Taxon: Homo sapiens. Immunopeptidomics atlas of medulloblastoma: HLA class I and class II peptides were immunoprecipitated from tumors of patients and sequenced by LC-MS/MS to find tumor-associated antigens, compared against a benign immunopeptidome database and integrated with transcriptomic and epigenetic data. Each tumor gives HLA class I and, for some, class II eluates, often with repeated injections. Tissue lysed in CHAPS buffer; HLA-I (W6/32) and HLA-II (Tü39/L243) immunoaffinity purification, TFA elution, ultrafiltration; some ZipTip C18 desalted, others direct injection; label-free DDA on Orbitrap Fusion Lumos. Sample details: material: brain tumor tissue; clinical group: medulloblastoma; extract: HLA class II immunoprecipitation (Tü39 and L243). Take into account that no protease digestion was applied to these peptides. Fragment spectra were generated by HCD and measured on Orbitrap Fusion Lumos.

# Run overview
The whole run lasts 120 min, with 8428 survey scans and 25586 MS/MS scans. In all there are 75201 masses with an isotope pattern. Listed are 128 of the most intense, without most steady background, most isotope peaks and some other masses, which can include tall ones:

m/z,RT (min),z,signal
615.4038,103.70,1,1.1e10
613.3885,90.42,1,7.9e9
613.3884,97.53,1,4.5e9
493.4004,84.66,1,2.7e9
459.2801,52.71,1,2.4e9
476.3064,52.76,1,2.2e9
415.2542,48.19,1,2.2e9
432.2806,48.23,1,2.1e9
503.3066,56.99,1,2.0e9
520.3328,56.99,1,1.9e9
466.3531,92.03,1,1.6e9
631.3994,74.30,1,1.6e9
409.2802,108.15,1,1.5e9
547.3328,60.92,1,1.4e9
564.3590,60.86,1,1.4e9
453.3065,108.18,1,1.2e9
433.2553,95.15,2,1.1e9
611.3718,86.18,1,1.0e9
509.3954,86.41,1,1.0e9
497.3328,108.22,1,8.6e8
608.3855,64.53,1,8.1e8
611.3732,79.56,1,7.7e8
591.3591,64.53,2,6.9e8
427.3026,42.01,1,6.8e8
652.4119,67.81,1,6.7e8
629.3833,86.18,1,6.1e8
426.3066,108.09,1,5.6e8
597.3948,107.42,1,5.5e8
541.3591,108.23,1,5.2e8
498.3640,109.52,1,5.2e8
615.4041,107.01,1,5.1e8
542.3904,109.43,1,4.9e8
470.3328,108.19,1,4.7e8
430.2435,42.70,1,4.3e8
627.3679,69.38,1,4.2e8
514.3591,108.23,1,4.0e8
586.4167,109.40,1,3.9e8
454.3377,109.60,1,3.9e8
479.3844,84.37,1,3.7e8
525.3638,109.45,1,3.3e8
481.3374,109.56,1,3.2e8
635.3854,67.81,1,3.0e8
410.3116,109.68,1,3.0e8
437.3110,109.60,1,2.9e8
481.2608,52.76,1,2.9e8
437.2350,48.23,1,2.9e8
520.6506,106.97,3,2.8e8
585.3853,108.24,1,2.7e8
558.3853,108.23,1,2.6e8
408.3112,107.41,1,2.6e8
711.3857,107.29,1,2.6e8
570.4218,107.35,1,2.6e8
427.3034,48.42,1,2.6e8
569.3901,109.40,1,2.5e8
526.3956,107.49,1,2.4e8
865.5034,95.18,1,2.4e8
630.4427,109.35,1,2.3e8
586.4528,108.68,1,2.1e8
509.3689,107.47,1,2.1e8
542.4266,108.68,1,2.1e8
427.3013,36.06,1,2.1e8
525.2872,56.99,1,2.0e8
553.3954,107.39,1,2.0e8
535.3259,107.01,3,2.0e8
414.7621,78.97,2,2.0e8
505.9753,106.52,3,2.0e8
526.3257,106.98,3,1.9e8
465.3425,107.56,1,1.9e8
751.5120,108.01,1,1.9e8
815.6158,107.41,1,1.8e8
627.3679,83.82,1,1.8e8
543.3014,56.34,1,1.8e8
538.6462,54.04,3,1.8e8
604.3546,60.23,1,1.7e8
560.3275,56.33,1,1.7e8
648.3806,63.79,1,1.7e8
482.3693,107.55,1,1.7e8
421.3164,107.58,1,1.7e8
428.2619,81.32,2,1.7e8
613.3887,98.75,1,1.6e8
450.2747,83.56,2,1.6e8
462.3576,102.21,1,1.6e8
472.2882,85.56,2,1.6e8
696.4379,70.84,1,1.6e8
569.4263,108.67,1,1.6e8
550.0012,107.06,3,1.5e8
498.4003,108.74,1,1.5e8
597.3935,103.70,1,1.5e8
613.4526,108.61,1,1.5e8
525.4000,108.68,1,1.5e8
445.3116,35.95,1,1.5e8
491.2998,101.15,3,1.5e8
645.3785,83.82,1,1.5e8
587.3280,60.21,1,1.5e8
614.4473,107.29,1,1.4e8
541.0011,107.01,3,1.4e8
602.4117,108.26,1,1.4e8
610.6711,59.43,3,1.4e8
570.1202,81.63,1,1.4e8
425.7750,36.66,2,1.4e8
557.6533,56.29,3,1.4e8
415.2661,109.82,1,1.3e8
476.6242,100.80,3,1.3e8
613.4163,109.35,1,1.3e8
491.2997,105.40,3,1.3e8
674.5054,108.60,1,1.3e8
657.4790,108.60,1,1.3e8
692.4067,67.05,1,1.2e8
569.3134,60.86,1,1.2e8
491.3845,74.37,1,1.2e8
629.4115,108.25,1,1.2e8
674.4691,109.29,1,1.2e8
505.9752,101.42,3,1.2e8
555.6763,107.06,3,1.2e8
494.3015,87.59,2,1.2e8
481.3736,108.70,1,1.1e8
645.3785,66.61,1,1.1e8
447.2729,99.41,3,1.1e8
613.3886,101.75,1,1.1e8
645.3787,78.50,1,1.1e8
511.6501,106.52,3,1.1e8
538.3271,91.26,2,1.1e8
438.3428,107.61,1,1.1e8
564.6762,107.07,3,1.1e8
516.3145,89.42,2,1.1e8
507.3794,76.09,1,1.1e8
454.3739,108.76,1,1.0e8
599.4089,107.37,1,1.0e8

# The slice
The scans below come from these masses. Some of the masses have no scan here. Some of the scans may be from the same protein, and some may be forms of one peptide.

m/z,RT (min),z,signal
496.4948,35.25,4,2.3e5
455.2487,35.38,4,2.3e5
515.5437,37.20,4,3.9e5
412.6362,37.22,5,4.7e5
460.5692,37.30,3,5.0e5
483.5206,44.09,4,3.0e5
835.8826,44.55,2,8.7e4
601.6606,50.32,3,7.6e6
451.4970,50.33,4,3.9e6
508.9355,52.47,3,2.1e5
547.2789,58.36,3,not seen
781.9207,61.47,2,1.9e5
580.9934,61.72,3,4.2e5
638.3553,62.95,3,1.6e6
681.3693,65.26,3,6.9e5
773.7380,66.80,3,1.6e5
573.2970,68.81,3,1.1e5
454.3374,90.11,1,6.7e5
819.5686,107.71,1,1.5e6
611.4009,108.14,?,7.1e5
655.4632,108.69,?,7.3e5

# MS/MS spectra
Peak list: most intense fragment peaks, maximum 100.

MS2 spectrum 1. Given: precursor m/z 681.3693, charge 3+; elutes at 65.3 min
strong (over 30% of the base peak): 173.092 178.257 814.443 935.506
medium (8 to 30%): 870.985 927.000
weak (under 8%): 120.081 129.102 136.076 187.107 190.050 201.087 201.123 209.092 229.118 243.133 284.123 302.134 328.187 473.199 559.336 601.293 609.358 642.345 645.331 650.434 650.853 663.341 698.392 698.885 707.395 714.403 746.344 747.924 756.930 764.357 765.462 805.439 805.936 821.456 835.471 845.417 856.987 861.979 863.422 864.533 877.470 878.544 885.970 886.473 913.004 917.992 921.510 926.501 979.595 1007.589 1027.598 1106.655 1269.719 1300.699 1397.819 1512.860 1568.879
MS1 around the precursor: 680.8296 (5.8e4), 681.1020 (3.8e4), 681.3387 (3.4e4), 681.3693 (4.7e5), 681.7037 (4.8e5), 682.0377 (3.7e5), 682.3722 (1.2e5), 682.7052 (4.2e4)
Fragment ions: 173.092 [y2]; 921.510 [y17^2]; 201.087 [b2]; 302.134 [b3]; 473.199 [b5]; 601.293 [b6]; 764.357 [b7]; 863.422 [b8]; 1300.699 [b12]; 650.853 [b12^2]; 707.395 [b13^2]; 1512.860 [b14]; 756.930 [b14^2]; 814.443 [b15^2]; 870.985 [b16^2]; 935.506 [b17^2]; 913.004 [y17-NH3^2]; 284.123 [b3-H2O]; 746.344 [b7-H2O]; 845.417 [b8-H2O]; 642.345 [b12-NH3^2]; 698.392 [b13-H2O^2]; 698.885 [b13-NH3^2]; 747.924 [b14-H2O^2]; 805.439 [b15-H2O^2]; 805.936 [b15-NH3^2]; 861.979 [b16-H2O^2]; 927.000 [b17-NH3^2]; 201.123 [int DL-CO]; 229.118 [int DL]; 243.133 [int LE]; 328.187 [int LVD]; 650.434 [int PRAILV]; 136.076 [imm(Y)]
Candidates, best first:
1. EATGNKYVPRAILVDLEPG: 99%
From: Tubulin beta-2B chain (TUBB2B, Q9BVA1)

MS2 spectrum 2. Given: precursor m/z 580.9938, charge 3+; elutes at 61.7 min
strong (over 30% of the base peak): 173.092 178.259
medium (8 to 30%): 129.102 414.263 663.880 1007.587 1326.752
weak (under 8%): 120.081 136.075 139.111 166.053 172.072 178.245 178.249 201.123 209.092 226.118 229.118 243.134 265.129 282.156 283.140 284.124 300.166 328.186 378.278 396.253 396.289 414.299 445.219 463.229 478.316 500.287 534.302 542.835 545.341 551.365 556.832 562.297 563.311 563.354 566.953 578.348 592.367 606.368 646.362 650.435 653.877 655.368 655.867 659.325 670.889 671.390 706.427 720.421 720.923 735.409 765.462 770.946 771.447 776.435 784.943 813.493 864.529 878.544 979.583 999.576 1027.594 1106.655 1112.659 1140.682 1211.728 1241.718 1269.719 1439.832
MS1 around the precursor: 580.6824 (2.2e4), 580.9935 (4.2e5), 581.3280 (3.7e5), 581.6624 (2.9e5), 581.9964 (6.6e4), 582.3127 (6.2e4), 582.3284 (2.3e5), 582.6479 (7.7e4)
Against scan 1, the neutral mass is about 301.13 Da lighter. Shared peaks include scan 1's y2. Shifted by that mass: that scan's b5 to 172.072 (b2 here), b6 to 300.166 (b3 here), b7 to 463.229 (b4 here), b8 to 562.297 (b5 here), b12 to 999.576 (b9 here).
Fragment ions: 173.092 [y2]; 172.072 [b2]; 300.166 [b3]; 463.229 [b4]; 562.297 [b5]; 999.576 [b9]; 500.287 [b9^2]; 1112.659 [b10]; 556.832 [b10^2]; 1211.728 [b11]; 606.368 [b11^2]; 1326.752 [b12]; 663.880 [b12^2]; 1439.832 [b13]; 720.421 [b13^2]; 784.943 [b14^2]; 284.124 [y3-H2O]; 282.156 [b3-H2O]; 283.140 [b3-NH3]; 445.219 [b4-H2O]; 655.368 [b12-NH3^2]; 776.435 [b14-NH3^2]; 534.302 [a5]; 201.123 [int DL-CO]; 229.118 [int DL]; 243.134 [int LE]; 328.186 [int LVD]; 551.365 [int PRAIL]; 650.435 [int PRAILV]; 136.075 [imm(Y)]; 655.867 [b12-NH3^2 M+1]; 720.923 [b13^2 M+1]
Candidates, best first:
1. GNKYVPRAILVDLEPG: 99%
From: Tubulin beta-2B chain (TUBB2B, Q9BVA1) (or a close relative)

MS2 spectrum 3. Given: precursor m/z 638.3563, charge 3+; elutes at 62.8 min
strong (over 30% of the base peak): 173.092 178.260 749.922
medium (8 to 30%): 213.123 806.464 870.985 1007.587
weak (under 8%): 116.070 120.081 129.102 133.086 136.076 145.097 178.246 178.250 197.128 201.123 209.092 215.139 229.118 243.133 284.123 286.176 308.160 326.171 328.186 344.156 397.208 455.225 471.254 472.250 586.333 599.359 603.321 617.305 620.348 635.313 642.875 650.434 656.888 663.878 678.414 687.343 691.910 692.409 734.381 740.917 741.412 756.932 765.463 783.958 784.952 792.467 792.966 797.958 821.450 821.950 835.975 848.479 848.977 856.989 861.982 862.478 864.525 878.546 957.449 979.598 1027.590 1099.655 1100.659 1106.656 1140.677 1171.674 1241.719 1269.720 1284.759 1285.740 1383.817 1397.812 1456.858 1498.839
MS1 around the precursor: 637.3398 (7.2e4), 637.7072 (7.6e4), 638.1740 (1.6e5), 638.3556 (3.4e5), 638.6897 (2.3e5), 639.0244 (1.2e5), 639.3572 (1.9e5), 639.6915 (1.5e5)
Relative to scan 1, the neutral mass is about 129.04 Da lighter. Shifted by that mass: that scan's b3 to 173.092 (b2 here), b5 to 344.156 (b4 here), b6 to 472.250 (b5 here), b7 to 635.313 (b6 here), b8 to 734.381 (b7 here).
Fragment ions: 173.092 [b2]; 344.156 [b4]; 472.250 [b5]; 635.313 [b6]; 734.381 [b7]; 586.333 [b11^2]; 642.875 [b12^2]; 1383.817 [b13]; 692.409 [b13^2]; 1498.839 [b14]; 749.922 [b14^2]; 806.464 [b15^2]; 870.985 [b16^2]; 284.123 [y3-H2O]; 397.208 [y4-H2O]; 455.225 [b5-NH3]; 617.305 [b6-H2O]; 740.917 [b14-H2O^2]; 741.412 [b14-NH3^2]; 797.958 [b15-NH3^2]; 861.982 [b16-H2O^2]; 862.478 [b16-NH3^2]; 145.097 [a2]; 197.128 [int VP]; 201.123 [int DL-CO]; 215.139 [int LE-CO]; 229.118 [int DL]; 243.133 [int LE]; 328.186 [int LVD]; 650.434 [int PRAILV]; 136.076 [imm(Y)]
Candidates, best first:
1. ATGNKYVPRAILVDLEPG: 99%
From: Tubulin beta-2B chain (TUBB2B, Q9BVA1)

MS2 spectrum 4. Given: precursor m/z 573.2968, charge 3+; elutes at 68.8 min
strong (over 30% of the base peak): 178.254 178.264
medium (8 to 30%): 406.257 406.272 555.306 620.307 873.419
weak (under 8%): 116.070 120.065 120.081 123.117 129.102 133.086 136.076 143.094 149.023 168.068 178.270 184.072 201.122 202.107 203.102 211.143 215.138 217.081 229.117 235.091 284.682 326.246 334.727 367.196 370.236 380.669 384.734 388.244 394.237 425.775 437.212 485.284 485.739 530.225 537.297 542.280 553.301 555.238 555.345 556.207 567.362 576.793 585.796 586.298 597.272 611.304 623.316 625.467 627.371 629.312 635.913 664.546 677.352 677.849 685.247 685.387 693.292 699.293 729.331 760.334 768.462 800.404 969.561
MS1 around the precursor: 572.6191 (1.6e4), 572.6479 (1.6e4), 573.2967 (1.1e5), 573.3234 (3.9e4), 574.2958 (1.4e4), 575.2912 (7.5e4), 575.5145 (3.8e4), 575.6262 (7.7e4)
Fragment ions: 120.065 [y1]; 235.091 [y2]; 217.081 [b2]; 597.272 [b5]; 760.334 [b6]; 380.669 [b6^2]; 873.419 [b7]; 437.212 [b7^2]; 485.739 [b8^2]; 542.280 [b9^2]; 585.796 [b10^2]; 629.312 [b11^2]; 576.793 [b10-H2O^2]; 620.307 [b11-H2O^2]; 136.076 [imm(Y)]; 586.298 [b10^2 M+1]
Candidates, best first:
1. DTSRHYLPLSSILDT: 99%
From: Beta-hexosaminidase subunit alpha (HEXA, P06865)

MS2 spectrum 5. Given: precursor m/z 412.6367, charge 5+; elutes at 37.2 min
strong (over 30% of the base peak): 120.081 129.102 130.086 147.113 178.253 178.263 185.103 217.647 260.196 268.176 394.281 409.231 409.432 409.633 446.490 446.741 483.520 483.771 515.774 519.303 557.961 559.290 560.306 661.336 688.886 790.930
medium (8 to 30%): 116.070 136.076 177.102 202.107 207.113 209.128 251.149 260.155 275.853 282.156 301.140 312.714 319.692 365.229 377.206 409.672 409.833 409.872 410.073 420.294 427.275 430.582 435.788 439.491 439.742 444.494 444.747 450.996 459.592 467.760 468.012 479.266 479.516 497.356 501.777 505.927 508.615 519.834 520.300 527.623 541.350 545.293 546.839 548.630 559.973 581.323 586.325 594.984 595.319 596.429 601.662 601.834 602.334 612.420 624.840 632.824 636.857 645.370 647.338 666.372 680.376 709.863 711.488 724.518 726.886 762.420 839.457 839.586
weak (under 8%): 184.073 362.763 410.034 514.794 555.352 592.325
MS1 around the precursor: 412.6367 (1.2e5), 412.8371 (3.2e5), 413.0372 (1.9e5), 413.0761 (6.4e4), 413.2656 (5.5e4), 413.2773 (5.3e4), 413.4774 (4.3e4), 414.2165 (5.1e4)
Fragment ions: 147.113 [y1]; 260.196 [y2]; 645.370 [y11^2]; 430.582 [y11^3]; 688.886 [y12^2]; 459.592 [y12^3]; 762.420 [y13^2]; 508.615 [y13^3]; 790.930 [y14^2]; 527.623 [y14^3]; 839.457 [y15^2]; 559.973 [y15^3]; 592.325 [y16^3]; 129.102 [y1-H2O]; 130.086 [y1-NH3]; 514.794 [y9-NH3^2]; 636.857 [y11-NH3^2]; 680.376 [y12-NH3^2]; 268.176 [b2-NH3]; 365.229 [b3-NH3]; 519.303 [b5-NH3]; 260.155 [b5-NH3^2]; 666.372 [b6-NH3]; 377.206 [b7-NH3^2]; 409.231 [precursor-NH3^5]; 120.081 [imm(F)]; 409.432 [precursor-NH3^5 M+1]; 409.633 [precursor-NH3^5 M+2]; 409.833 [precursor-NH3^5 M+3]; 560.306 [y15^3 M+1]
Candidates, best first:
1. KRPPGFSPFRSSRIGEIK: 90%
From: Kininogen-1 (KNG1, P01042)

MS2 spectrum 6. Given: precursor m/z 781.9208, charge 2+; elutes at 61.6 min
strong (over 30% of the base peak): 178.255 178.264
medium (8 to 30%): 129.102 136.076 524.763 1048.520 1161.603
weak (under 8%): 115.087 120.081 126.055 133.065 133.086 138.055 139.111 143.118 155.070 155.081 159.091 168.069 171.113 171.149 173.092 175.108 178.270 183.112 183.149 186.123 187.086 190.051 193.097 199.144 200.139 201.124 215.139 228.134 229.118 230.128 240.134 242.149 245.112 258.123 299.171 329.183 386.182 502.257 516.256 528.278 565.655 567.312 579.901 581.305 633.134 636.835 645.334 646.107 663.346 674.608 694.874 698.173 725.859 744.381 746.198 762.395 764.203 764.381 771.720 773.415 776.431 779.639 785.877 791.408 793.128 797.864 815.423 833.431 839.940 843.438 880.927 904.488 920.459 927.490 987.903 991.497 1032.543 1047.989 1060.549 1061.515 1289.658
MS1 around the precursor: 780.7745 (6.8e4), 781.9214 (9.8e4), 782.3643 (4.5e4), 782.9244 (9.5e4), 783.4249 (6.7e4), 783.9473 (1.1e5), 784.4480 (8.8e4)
Fragment ions: 175.108 [y2]; 258.123 [b2]; 386.182 [b3]; 762.395 [b6]; 833.431 [b7]; 920.459 [b8]; 991.497 [b9]; 1048.520 [b10]; 524.763 [b10^2]; 1161.603 [b11]; 581.305 [b11^2]; 1289.658 [b12]; 645.334 [b12^2]; 694.874 [b13^2]; 1032.543 [y11-NH3]; 744.381 [b6-H2O]; 815.423 [b7-H2O]; 516.256 [b10-NH3^2]; 230.128 [a2]; 242.149 [int AGI]; 299.171 [int GIQ]; 329.183 [int SAGI]; 120.081 [imm(F)]; 159.091 [imm(W)]
Candidates, best first:
1. AWQKFTASAGIQVVG: 99%
From: Alpha-enolase (ENO1, P06733)

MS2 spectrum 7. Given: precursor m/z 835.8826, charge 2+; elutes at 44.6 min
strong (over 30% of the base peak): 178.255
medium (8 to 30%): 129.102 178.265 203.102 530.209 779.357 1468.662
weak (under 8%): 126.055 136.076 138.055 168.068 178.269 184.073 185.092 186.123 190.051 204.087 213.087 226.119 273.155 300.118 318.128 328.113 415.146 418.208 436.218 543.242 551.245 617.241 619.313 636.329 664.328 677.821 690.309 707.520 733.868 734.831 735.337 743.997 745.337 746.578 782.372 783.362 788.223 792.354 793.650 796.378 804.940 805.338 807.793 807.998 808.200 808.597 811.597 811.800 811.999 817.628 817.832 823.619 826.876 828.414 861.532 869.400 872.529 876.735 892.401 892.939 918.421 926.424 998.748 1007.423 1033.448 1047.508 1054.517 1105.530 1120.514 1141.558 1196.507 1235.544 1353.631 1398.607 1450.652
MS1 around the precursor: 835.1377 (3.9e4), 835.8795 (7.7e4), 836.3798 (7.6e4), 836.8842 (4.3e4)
Fragment ions: 203.102 [y2]; 318.128 [y3]; 530.209 [y5]; 617.241 [y6]; 745.337 [y7]; 892.401 [y8]; 1007.423 [y9]; 1120.514 [y10]; 1235.544 [y11]; 1398.607 [y12]; 273.155 [b3]; 436.218 [b4]; 551.245 [b5]; 664.328 [b6]; 779.357 [b7]; 926.424 [b8]; 1054.517 [b9]; 1141.558 [b10]; 1353.631 [b12]; 1468.662 [b13]; 734.831 [b13^2]; 783.362 [b14^2]; 185.092 [y2-H2O]; 300.118 [y3-H2O]; 415.146 [y4-H2O]; 418.208 [b4-H2O]; 1450.652 [b13-H2O]; 826.876 [precursor-H2O^2]; 328.113 [int PDD]; 136.076 [imm(Y)]; 735.337 [b13^2 M+1]
Candidates, best first:
1. SGKYDLDFKSPDDPS: 99%
From: Alpha-enolase (ENO1, P06733)

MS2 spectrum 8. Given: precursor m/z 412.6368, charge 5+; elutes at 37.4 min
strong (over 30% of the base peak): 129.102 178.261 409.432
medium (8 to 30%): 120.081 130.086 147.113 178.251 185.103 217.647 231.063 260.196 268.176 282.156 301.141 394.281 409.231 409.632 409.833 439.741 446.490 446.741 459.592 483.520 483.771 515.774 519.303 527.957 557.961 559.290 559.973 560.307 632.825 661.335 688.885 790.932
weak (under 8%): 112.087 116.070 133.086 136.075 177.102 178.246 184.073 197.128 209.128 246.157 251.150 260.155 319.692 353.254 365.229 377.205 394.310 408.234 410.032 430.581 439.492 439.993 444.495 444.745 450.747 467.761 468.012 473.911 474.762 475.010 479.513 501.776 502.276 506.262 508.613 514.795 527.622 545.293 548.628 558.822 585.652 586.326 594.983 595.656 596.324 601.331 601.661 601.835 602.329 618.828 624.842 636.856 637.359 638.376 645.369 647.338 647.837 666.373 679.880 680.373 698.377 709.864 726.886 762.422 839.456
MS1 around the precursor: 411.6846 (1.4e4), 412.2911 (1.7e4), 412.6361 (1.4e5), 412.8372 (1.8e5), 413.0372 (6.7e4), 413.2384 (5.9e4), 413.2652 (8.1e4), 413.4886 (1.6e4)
Same precursor as scan 5 and at about the same time. Recurring here: that scan's y12^2, y12^3, y13^2, y13^3, y14^2, y14^3, y15^2 and y15^3.
Fragment ions: 147.113 [y1]; 260.196 [y2]; 645.369 [y11^2]; 430.581 [y11^3]; 688.885 [y12^2]; 459.592 [y12^3]; 762.422 [y13^2]; 508.613 [y13^3]; 790.932 [y14^2]; 527.622 [y14^3]; 839.456 [y15^2]; 559.973 [y15^3]; 129.102 [y1-H2O]; 130.086 [y1-NH3]; 514.795 [y9-NH3^2]; 636.856 [y11-NH3^2]; 679.880 [y12-H2O^2]; 680.373 [y12-NH3^2]; 268.176 [b2-NH3]; 365.229 [b3-NH3]; 519.303 [b5-NH3]; 260.155 [b5-NH3^2]; 666.373 [b6-NH3]; 377.205 [b7-NH3^2]; 409.231 [precursor-NH3^5]; 408.234 [int RPPG]; 112.087 [imm(R-NH3)]; 120.081 [imm(F)]; 409.432 [precursor-NH3^5 M+1]; 409.632 [precursor-NH3^5 M+2]; 409.833 [precursor-NH3^5 M+3]; 527.957 [y14^3 M+1]; 560.307 [y15^3 M+1]; 637.359 [y11-NH3^2 M+1]
Candidates, best first:
1. KRPPGFSPFRSSRIGEIK: 90%
From: Kininogen-1 (KNG1, P01042)

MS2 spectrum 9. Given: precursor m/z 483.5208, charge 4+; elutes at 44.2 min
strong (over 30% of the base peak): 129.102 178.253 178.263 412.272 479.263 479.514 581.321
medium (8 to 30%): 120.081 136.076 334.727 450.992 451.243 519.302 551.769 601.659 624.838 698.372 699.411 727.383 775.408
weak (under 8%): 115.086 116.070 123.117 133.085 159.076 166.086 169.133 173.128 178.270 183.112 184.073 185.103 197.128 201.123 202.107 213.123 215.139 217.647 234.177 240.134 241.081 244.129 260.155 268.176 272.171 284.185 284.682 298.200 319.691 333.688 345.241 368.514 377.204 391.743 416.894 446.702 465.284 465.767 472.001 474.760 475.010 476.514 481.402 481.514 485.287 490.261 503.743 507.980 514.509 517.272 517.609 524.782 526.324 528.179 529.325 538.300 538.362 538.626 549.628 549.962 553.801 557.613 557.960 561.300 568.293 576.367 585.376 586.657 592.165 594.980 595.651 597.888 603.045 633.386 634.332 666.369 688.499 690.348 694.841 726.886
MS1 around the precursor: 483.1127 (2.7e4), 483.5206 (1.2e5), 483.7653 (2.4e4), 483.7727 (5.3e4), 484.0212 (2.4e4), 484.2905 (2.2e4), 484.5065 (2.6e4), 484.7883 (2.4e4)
Compared with scan 5, the neutral mass is about 128.09 Da lighter. Shifted by that mass, divided by the ion's charge: scan 5's y11^2 to 581.321 (y10^2 here), y12^2 to 624.838 (y11^2 here), y12^3 to 416.894 (y11^3 here), y13^2 to 698.372 (y12^2 here), y14^2 to 726.886 (y13^2 here).
Fragment ions: 581.321 [y10^2]; 624.838 [y11^2]; 416.894 [y11^3]; 698.372 [y12^2]; 726.886 [y13^2]; 775.408 [y14^2]; 517.272 [y14^3]; 549.628 [y15^3]; 601.659 [y16^3]; 268.176 [b2-NH3]; 519.302 [b5-NH3]; 260.155 [b5-NH3^2]; 666.369 [b6-NH3]; 333.688 [b6-NH3^2]; 377.204 [b7-NH3^2]; 479.263 [precursor-NH3^4]; 120.081 [imm(F)]; 479.514 [precursor-NH3^4 M+1]; 517.609 [y14^3 M+1]; 549.962 [y15^3 M+1]; 727.383 [y13^2 M+1]
Candidates, best first:
1. KRPPGFSPFRSSRIGEI: 90%
From: Kininogen-1 (KNG1, P01042)

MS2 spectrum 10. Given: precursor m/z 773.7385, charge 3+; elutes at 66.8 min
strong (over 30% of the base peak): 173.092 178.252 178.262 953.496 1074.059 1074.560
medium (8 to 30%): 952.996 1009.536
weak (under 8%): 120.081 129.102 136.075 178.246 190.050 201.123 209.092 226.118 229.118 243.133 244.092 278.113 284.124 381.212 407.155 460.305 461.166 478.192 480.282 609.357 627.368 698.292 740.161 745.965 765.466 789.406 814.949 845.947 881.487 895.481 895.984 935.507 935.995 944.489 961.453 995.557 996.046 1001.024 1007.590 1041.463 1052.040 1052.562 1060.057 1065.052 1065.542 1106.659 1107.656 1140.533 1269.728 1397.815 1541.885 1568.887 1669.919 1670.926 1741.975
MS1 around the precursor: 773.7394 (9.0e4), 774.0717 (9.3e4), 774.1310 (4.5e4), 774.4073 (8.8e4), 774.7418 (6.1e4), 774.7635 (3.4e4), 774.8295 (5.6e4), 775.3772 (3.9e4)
Relative to scan 1, this peptide measures about 277.11 Da heavier. Recurring here: that scan's y2. Shifted by that mass, divided by the ion's charge: that scan's b2 to 478.192 (b4 here), b7 to 1041.463 (b9 here), b8 to 1140.533 (b10 here), b12^2 to 789.406 (b14^2 here), b13^2 to 845.947 (b15^2 here).
Fragment ions: 173.092 [y2]; 278.113 [b2]; 407.155 [b3]; 478.192 [b4]; 1041.463 [b9]; 1140.533 [b10]; 789.406 [b14^2]; 845.947 [b15^2]; 895.481 [b16^2]; 952.996 [b17^2]; 1009.536 [b18^2]; 1074.059 [b19^2]; 284.124 [y3-H2O]; 461.166 [b4-NH3]; 944.489 [b17-NH3^2]; 1001.024 [b18-NH3^2]; 1065.052 [b19-H2O^2]; 1065.542 [b19-NH3^2]; 201.123 [int DL-CO]; 229.118 [int DL]; 243.133 [int LE]; 244.092 [int NE]; 136.075 [imm(Y)]; 895.984 [b16^2 M+1]; 953.496 [b17^2 M+1]; 1074.560 [b19^2 M+1]
Candidates, best first:
1. YNEATGNKYVPRAILVDLEPG: 99%
From: Tubulin beta-2B chain (TUBB2B, Q9BVA1)

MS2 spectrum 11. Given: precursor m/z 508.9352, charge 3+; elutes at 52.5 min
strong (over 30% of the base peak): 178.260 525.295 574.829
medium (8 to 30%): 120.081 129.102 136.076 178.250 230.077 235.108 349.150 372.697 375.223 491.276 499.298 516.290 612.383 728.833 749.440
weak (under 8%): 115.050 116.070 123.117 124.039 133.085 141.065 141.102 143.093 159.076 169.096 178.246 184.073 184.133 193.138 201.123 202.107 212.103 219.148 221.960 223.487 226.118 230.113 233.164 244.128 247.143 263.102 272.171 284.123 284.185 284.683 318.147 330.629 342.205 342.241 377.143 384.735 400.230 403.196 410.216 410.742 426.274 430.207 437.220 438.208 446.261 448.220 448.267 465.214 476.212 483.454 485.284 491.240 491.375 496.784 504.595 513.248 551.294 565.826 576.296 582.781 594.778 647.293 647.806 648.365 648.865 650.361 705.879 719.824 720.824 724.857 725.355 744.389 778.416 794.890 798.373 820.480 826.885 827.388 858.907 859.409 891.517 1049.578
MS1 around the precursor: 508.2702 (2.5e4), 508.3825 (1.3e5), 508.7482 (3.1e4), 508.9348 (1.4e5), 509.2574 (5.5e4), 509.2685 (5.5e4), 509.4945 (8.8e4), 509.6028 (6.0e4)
Fragment ions: 272.171 [y2]; 400.230 [y3]; 499.298 [y4]; 612.383 [y5]; 749.440 [y6]; 375.223 [y6^2]; 820.480 [y7]; 410.742 [y7^2]; 891.517 [y8]; 446.261 [y8^2]; 496.784 [y9^2]; 1049.578 [y10]; 525.295 [y10^2]; 574.829 [y11^2]; 648.365 [y12^2]; 705.879 [y13^2]; 115.050 [b2]; 230.077 [b3]; 377.143 [b4]; 476.212 [b5]; 516.290 [y10-H2O^2]; 565.826 [y11-H2O^2]; 349.150 [a4]; 448.220 [a5]; 212.103 [int GTA-H2O]; 226.118 [int TAA-H2O]; 230.113 [int GTA]; 244.128 [int TAA]; 120.081 [imm(F)]
Candidates, best first:
1. GGDFVGTAAHLVQPR: 99%
From: 2-hydroxyacyl-CoA lyase 2 (ILVBL, A1L0T0)

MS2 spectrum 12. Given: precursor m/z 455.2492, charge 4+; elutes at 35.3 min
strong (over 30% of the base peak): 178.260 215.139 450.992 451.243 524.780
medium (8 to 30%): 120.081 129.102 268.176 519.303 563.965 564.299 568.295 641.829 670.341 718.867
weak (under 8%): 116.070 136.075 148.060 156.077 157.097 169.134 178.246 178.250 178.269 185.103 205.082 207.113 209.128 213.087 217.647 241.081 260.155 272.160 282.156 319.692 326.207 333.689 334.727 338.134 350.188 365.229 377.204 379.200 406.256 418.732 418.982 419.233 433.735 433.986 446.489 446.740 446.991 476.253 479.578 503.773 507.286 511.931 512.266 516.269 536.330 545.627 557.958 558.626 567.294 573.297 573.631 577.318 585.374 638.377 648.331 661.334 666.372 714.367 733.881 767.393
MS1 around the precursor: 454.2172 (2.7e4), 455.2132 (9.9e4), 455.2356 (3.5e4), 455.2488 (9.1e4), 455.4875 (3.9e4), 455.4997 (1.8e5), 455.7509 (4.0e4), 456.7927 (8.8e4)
Relative to scan 9, the neutral mass is about 113.09 Da lighter. Moved by the same mass, divided by the ion's charge: that scan's y10^2 to 524.780 (y9^2 here), y11^2 to 568.295 (y10^2 here), y11^3 to 379.200 (y10^3 here), y12^2 to 641.829 (y11^2 here), y13^2 to 670.341 (y12^2 here).
Fragment ions: 148.060 [y1]; 205.082 [y2]; 648.331 [y6]; 476.253 [y8^2]; 524.780 [y9^2]; 350.188 [y9^3]; 568.295 [y10^2]; 379.200 [y10^3]; 641.829 [y11^2]; 670.341 [y12^2]; 718.867 [y13^2]; 479.578 [y13^3]; 767.393 [y14^2]; 511.931 [y14^3]; 563.965 [y15^3]; 536.330 [b5]; 516.269 [y9-NH3^2]; 661.334 [y12-H2O^2]; 268.176 [b2-NH3]; 365.229 [b3-NH3]; 519.303 [b5-NH3]; 260.155 [b5-NH3^2]; 666.372 [b6-NH3]; 333.689 [b6-NH3^2]; 377.204 [b7-NH3^2]; 577.318 [b10-NH3^2]; 450.992 [precursor-NH3^4]; 120.081 [imm(F)]; 451.243 [precursor-NH3^4 M+1]; 512.266 [y14^3 M+1]; 564.299 [y15^3 M+1]
Candidates, best first:
1. KRPPGFSPFRSSRIGE: 99%
From: Kininogen-1 (KNG1, P01042)

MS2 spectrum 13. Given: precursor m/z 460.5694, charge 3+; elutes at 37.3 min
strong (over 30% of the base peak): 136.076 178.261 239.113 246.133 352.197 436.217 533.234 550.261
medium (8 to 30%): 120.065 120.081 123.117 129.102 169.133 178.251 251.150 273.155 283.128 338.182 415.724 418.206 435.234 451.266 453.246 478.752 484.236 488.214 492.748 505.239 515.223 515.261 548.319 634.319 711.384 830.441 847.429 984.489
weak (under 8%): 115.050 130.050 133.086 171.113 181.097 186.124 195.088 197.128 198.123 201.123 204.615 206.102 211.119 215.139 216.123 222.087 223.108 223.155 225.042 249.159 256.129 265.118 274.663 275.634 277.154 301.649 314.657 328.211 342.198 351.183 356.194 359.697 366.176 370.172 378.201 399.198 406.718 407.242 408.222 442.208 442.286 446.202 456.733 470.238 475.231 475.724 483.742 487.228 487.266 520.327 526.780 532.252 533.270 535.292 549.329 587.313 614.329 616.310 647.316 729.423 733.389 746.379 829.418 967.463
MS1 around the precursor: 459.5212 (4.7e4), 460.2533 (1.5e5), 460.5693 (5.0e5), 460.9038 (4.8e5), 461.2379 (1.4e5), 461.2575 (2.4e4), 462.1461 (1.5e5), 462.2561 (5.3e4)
Fragment ions: 120.065 [y1]; 283.128 [y2]; 533.270 [y4]; 634.319 [y5]; 733.389 [y6]; 830.441 [y7]; 415.724 [y7^2]; 186.124 [b2]; 273.155 [b3]; 436.217 [b4]; 550.261 [b5]; 275.634 [b5^2]; 647.316 [b6]; 746.379 [b7]; 847.429 [b8]; 984.489 [b9]; 492.748 [b9^2]; 265.118 [y2-H2O]; 378.201 [y3-H2O]; 515.261 [y4-H2O]; 616.310 [y5-H2O]; 406.718 [y7-H2O^2]; 256.129 [b3-NH3]; 418.206 [b4-H2O]; 532.252 [b5-H2O]; 533.234 [b5-NH3]; 829.418 [b8-H2O]; 967.463 [b9-NH3]; 483.742 [b9-H2O^2]; 484.236 [b9-NH3^2]; 408.222 [a4]; 169.133 [int PV-CO]; 197.128 [int PV]; 201.123 [int VT]; 211.119 [int TH-CO]; 223.155 [int HI-CO]; 239.113 [int TH]; 249.159 [int IY-CO]; 251.150 [int HI]; 277.154 [int IY]; 338.182 [int VTH]; 352.197 [int THI]; 435.234 [int PVTH]; 451.266 [int VTHI]; 548.319 [int PVTHI]; 711.384 [int PVTHIY]; 136.076 [imm(Y)]
Candidates, best first:
1. KGSYNPVTHIYT: 99%
From: Beta-hexosaminidase subunit alpha (HEXA, P06865)

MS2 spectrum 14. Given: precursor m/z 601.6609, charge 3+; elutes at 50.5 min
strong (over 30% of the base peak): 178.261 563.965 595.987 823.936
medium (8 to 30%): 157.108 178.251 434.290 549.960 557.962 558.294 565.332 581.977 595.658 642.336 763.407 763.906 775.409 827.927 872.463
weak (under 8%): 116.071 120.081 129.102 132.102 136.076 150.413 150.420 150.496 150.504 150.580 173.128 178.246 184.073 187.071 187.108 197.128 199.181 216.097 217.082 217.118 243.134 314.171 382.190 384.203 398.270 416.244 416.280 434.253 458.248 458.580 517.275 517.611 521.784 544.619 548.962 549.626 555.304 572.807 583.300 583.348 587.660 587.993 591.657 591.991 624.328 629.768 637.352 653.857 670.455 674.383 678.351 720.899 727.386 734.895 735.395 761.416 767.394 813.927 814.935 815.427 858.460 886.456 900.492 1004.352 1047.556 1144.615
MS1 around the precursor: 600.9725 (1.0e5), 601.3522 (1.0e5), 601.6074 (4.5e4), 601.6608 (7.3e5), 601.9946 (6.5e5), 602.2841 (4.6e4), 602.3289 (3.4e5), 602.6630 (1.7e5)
Relative to scan 9, this peptide measures about 128.09 Da lighter. Recurring here: scan 9's y14^2, y14^3 and y15^3.
Fragment ions: 132.102 [y1]; 674.383 [y6]; 761.416 [y7]; 775.409 [y14^2]; 517.275 [y14^3]; 823.936 [y15^2]; 549.626 [y15^3]; 555.304 [b5]; 642.336 [b6]; 886.456 [b8]; 521.784 [b9^2]; 243.134 [y2-H2O]; 900.492 [y8-NH3]; 1047.556 [y9-NH3]; 1144.615 [y10-NH3]; 572.807 [y10-NH3^2]; 814.935 [y15-H2O^2]; 815.427 [y15-NH3^2]; 624.328 [b6-H2O]; 678.351 [b12-NH3^2]; 734.895 [b13-NH3^2]; 763.407 [b14-NH3^2]; 827.927 [b15-NH3^2]; 858.460 [a8]; 595.658 [precursor-H2O^3]; 595.987 [precursor-NH3^3]; 120.081 [imm(F)]; 549.960 [y15^3 M+1]; 735.395 [b13-NH3^2 M+1]; 763.906 [b14-NH3^2 M+1]
Candidates, best first:
1. RPPGFSPFRSSRIGEI: 99%
From: Kininogen-1 (KNG1, P01042)

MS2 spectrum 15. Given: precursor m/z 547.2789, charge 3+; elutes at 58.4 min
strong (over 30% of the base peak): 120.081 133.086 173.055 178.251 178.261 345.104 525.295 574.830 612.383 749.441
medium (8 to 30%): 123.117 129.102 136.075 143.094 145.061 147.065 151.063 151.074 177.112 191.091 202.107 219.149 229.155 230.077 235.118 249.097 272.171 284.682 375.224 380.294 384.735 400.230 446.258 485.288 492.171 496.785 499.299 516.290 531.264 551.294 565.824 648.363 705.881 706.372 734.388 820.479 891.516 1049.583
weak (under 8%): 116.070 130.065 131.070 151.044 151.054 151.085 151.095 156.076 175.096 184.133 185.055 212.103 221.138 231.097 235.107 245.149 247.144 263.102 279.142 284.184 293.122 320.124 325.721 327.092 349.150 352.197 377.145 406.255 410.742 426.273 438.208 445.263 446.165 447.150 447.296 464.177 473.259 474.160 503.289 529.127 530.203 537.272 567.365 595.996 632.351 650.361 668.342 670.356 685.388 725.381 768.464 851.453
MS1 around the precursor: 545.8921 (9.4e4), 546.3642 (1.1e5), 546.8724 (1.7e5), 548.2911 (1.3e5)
Against scan 11, this peptide measures about 115.03 Da heavier. The peaks in common include scan 11's y8, y8^2, y9^2, y10, y10^2, y11^2, y12^2 and y13^2. Moved by the same mass: that scan's b2 to 230.077 (b3 here), b3 to 345.104 (b4 here), b4 to 492.171 (b5 here).
Fragment ions: 272.171 [y2]; 400.230 [y3]; 499.299 [y4]; 612.383 [y5]; 749.441 [y6]; 375.224 [y6^2]; 820.479 [y7]; 410.742 [y7^2]; 891.516 [y8]; 446.258 [y8^2]; 496.785 [y9^2]; 1049.583 [y10]; 525.295 [y10^2]; 574.830 [y11^2]; 648.363 [y12^2]; 705.881 [y13^2]; 734.388 [y14^2]; 173.055 [b2]; 230.077 [b3]; 345.104 [b4]; 492.171 [b5]; 516.290 [y10-H2O^2]; 565.824 [y11-H2O^2]; 725.381 [y14-H2O^2]; 327.092 [b4-H2O]; 474.160 [b5-H2O]; 145.061 [a2]; 464.177 [a5]; 219.149 [int FV-CO]; 235.107 [int DF-CO]; 247.144 [int FV]; 263.102 [int DF]; 320.124 [int GDF]; 377.145 [int GGDF]; 120.081 [imm(F)]
Candidates, best first:
1. DGGDFVGTAAHLVQPR: 99%
From: 2-hydroxyacyl-CoA lyase 2 (ILVBL, A1L0T0)

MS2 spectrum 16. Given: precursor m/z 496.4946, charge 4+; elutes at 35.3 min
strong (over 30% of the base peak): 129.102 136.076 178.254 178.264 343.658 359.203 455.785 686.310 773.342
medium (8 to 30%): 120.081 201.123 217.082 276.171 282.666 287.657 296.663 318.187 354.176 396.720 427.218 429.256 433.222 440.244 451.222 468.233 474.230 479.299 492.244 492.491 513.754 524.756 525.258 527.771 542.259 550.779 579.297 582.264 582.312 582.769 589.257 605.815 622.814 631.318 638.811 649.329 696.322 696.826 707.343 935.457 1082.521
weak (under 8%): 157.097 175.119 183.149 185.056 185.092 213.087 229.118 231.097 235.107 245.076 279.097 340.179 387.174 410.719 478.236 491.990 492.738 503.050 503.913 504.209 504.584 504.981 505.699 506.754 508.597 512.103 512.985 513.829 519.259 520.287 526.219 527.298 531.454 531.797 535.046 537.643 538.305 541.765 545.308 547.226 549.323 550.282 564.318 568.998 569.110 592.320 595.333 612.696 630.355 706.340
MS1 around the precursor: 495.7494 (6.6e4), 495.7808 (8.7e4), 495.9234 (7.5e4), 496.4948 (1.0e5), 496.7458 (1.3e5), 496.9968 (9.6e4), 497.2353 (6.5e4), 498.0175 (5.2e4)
Fragment ions: 175.119 [y1]; 359.203 [y3]; 474.230 [y4]; 589.257 [y5]; 686.310 [y6]; 343.658 [y6^2]; 773.342 [y7]; 387.174 [y7^2]; 451.222 [y8^2]; 524.756 [y9^2]; 582.264 [y10^2]; 638.811 [y11^2]; 696.322 [y12^2]; 429.256 [b4]; 592.320 [b5]; 296.663 [b5^2]; 707.343 [b6]; 354.176 [b6^2]; 410.719 [b7^2]; 935.457 [b8]; 468.233 [b8^2]; 1082.521 [b9]; 541.765 [b9^2]; 605.815 [b10^2]; 649.329 [b11^2]; 433.222 [b11^3]; 503.913 [b13^3]; 542.259 [b14^3]; 287.657 [b5-H2O^2]; 491.990 [precursor-H2O^4]; 157.097 [int SP-CO]; 185.092 [int SP]; 201.123 [int DL-CO]; 213.087 [int PD]; 229.118 [int DL]; 276.171 [int FK]; 279.097 [int YD]; 120.081 [imm(F)]; 136.076 [imm(Y)]; 492.244 [precursor-H2O^4 M+1]; 492.491 [precursor-H2O^4 M+2]; 492.738 [precursor-H2O^4 M+3]; 525.258 [y9^2 M+1]; 582.769 [y10^2 M+1]; 696.826 [y12^2 M+1]
Candidates, best first:
1. RSGKYDLDFKSPDDPSR: 99%
From: Alpha-enolase (ENO1, P06733)

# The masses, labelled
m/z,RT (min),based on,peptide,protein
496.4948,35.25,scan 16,RSGKYDLDFKSPDDPSR,ENO1
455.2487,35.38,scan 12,KRPPGFSPFRSSRIGE,KNG1
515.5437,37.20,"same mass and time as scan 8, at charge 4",KRPPGFSPFRSSRIGEIK,KNG1
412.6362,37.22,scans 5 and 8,KRPPGFSPFRSSRIGEIK,KNG1
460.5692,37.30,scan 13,KGSYNPVTHIYT,HEXA
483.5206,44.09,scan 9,KRPPGFSPFRSSRIGEI,KNG1
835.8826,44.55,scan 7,SGKYDLDFKSPDDPS,ENO1
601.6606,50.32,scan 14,RPPGFSPFRSSRIGEI,KNG1
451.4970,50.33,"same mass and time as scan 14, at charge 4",RPPGFSPFRSSRIGEI,KNG1
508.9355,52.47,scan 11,GGDFVGTAAHLVQPR,ILVBL
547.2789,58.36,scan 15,DGGDFVGTAAHLVQPR,ILVBL
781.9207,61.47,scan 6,AWQKFTASAGIQVVG,ENO1
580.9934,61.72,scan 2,GNKYVPRAILVDLEPG,TUBB2B (or a close relative)
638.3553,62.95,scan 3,ATGNKYVPRAILVDLEPG,TUBB2B
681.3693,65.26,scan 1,EATGNKYVPRAILVDLEPG,TUBB2B
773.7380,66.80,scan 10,YNEATGNKYVPRAILVDLEPG,TUBB2B
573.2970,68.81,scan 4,DTSRHYLPLSSILDT,HEXA
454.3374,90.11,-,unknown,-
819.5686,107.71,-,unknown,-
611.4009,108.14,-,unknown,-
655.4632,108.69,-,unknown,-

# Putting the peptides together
- Scans 1, 2, 3 and 10: 4 peptides of Tubulin beta-2B chain (TUBB2B, Q9BVA1). These scans cover residues 51-71 of its 445 residues. 1 of the peptides could also come from a close relative.
- Scans 4 and 13: 2 peptides of Beta-hexosaminidase subunit alpha (HEXA, P06865). These scans cover residues 175-189 and 224-235 of its 529 residues.
- Scans 5, 8, 9, 12 and 14: 4 peptides of Kininogen-1 (KNG1, P01042). These scans cover residues 380-397 of its 644 residues.
- Scans 6, 7 and 16: 3 peptides of Alpha-enolase (ENO1, P06733). These scans cover residues 253-269 and 303-317 of its 434 residues.
- Scans 11 and 15: 2 peptides of 2-hydroxyacyl-CoA lyase 2 (ILVBL, A1L0T0). These scans cover residues 467-482 of its 632 residues.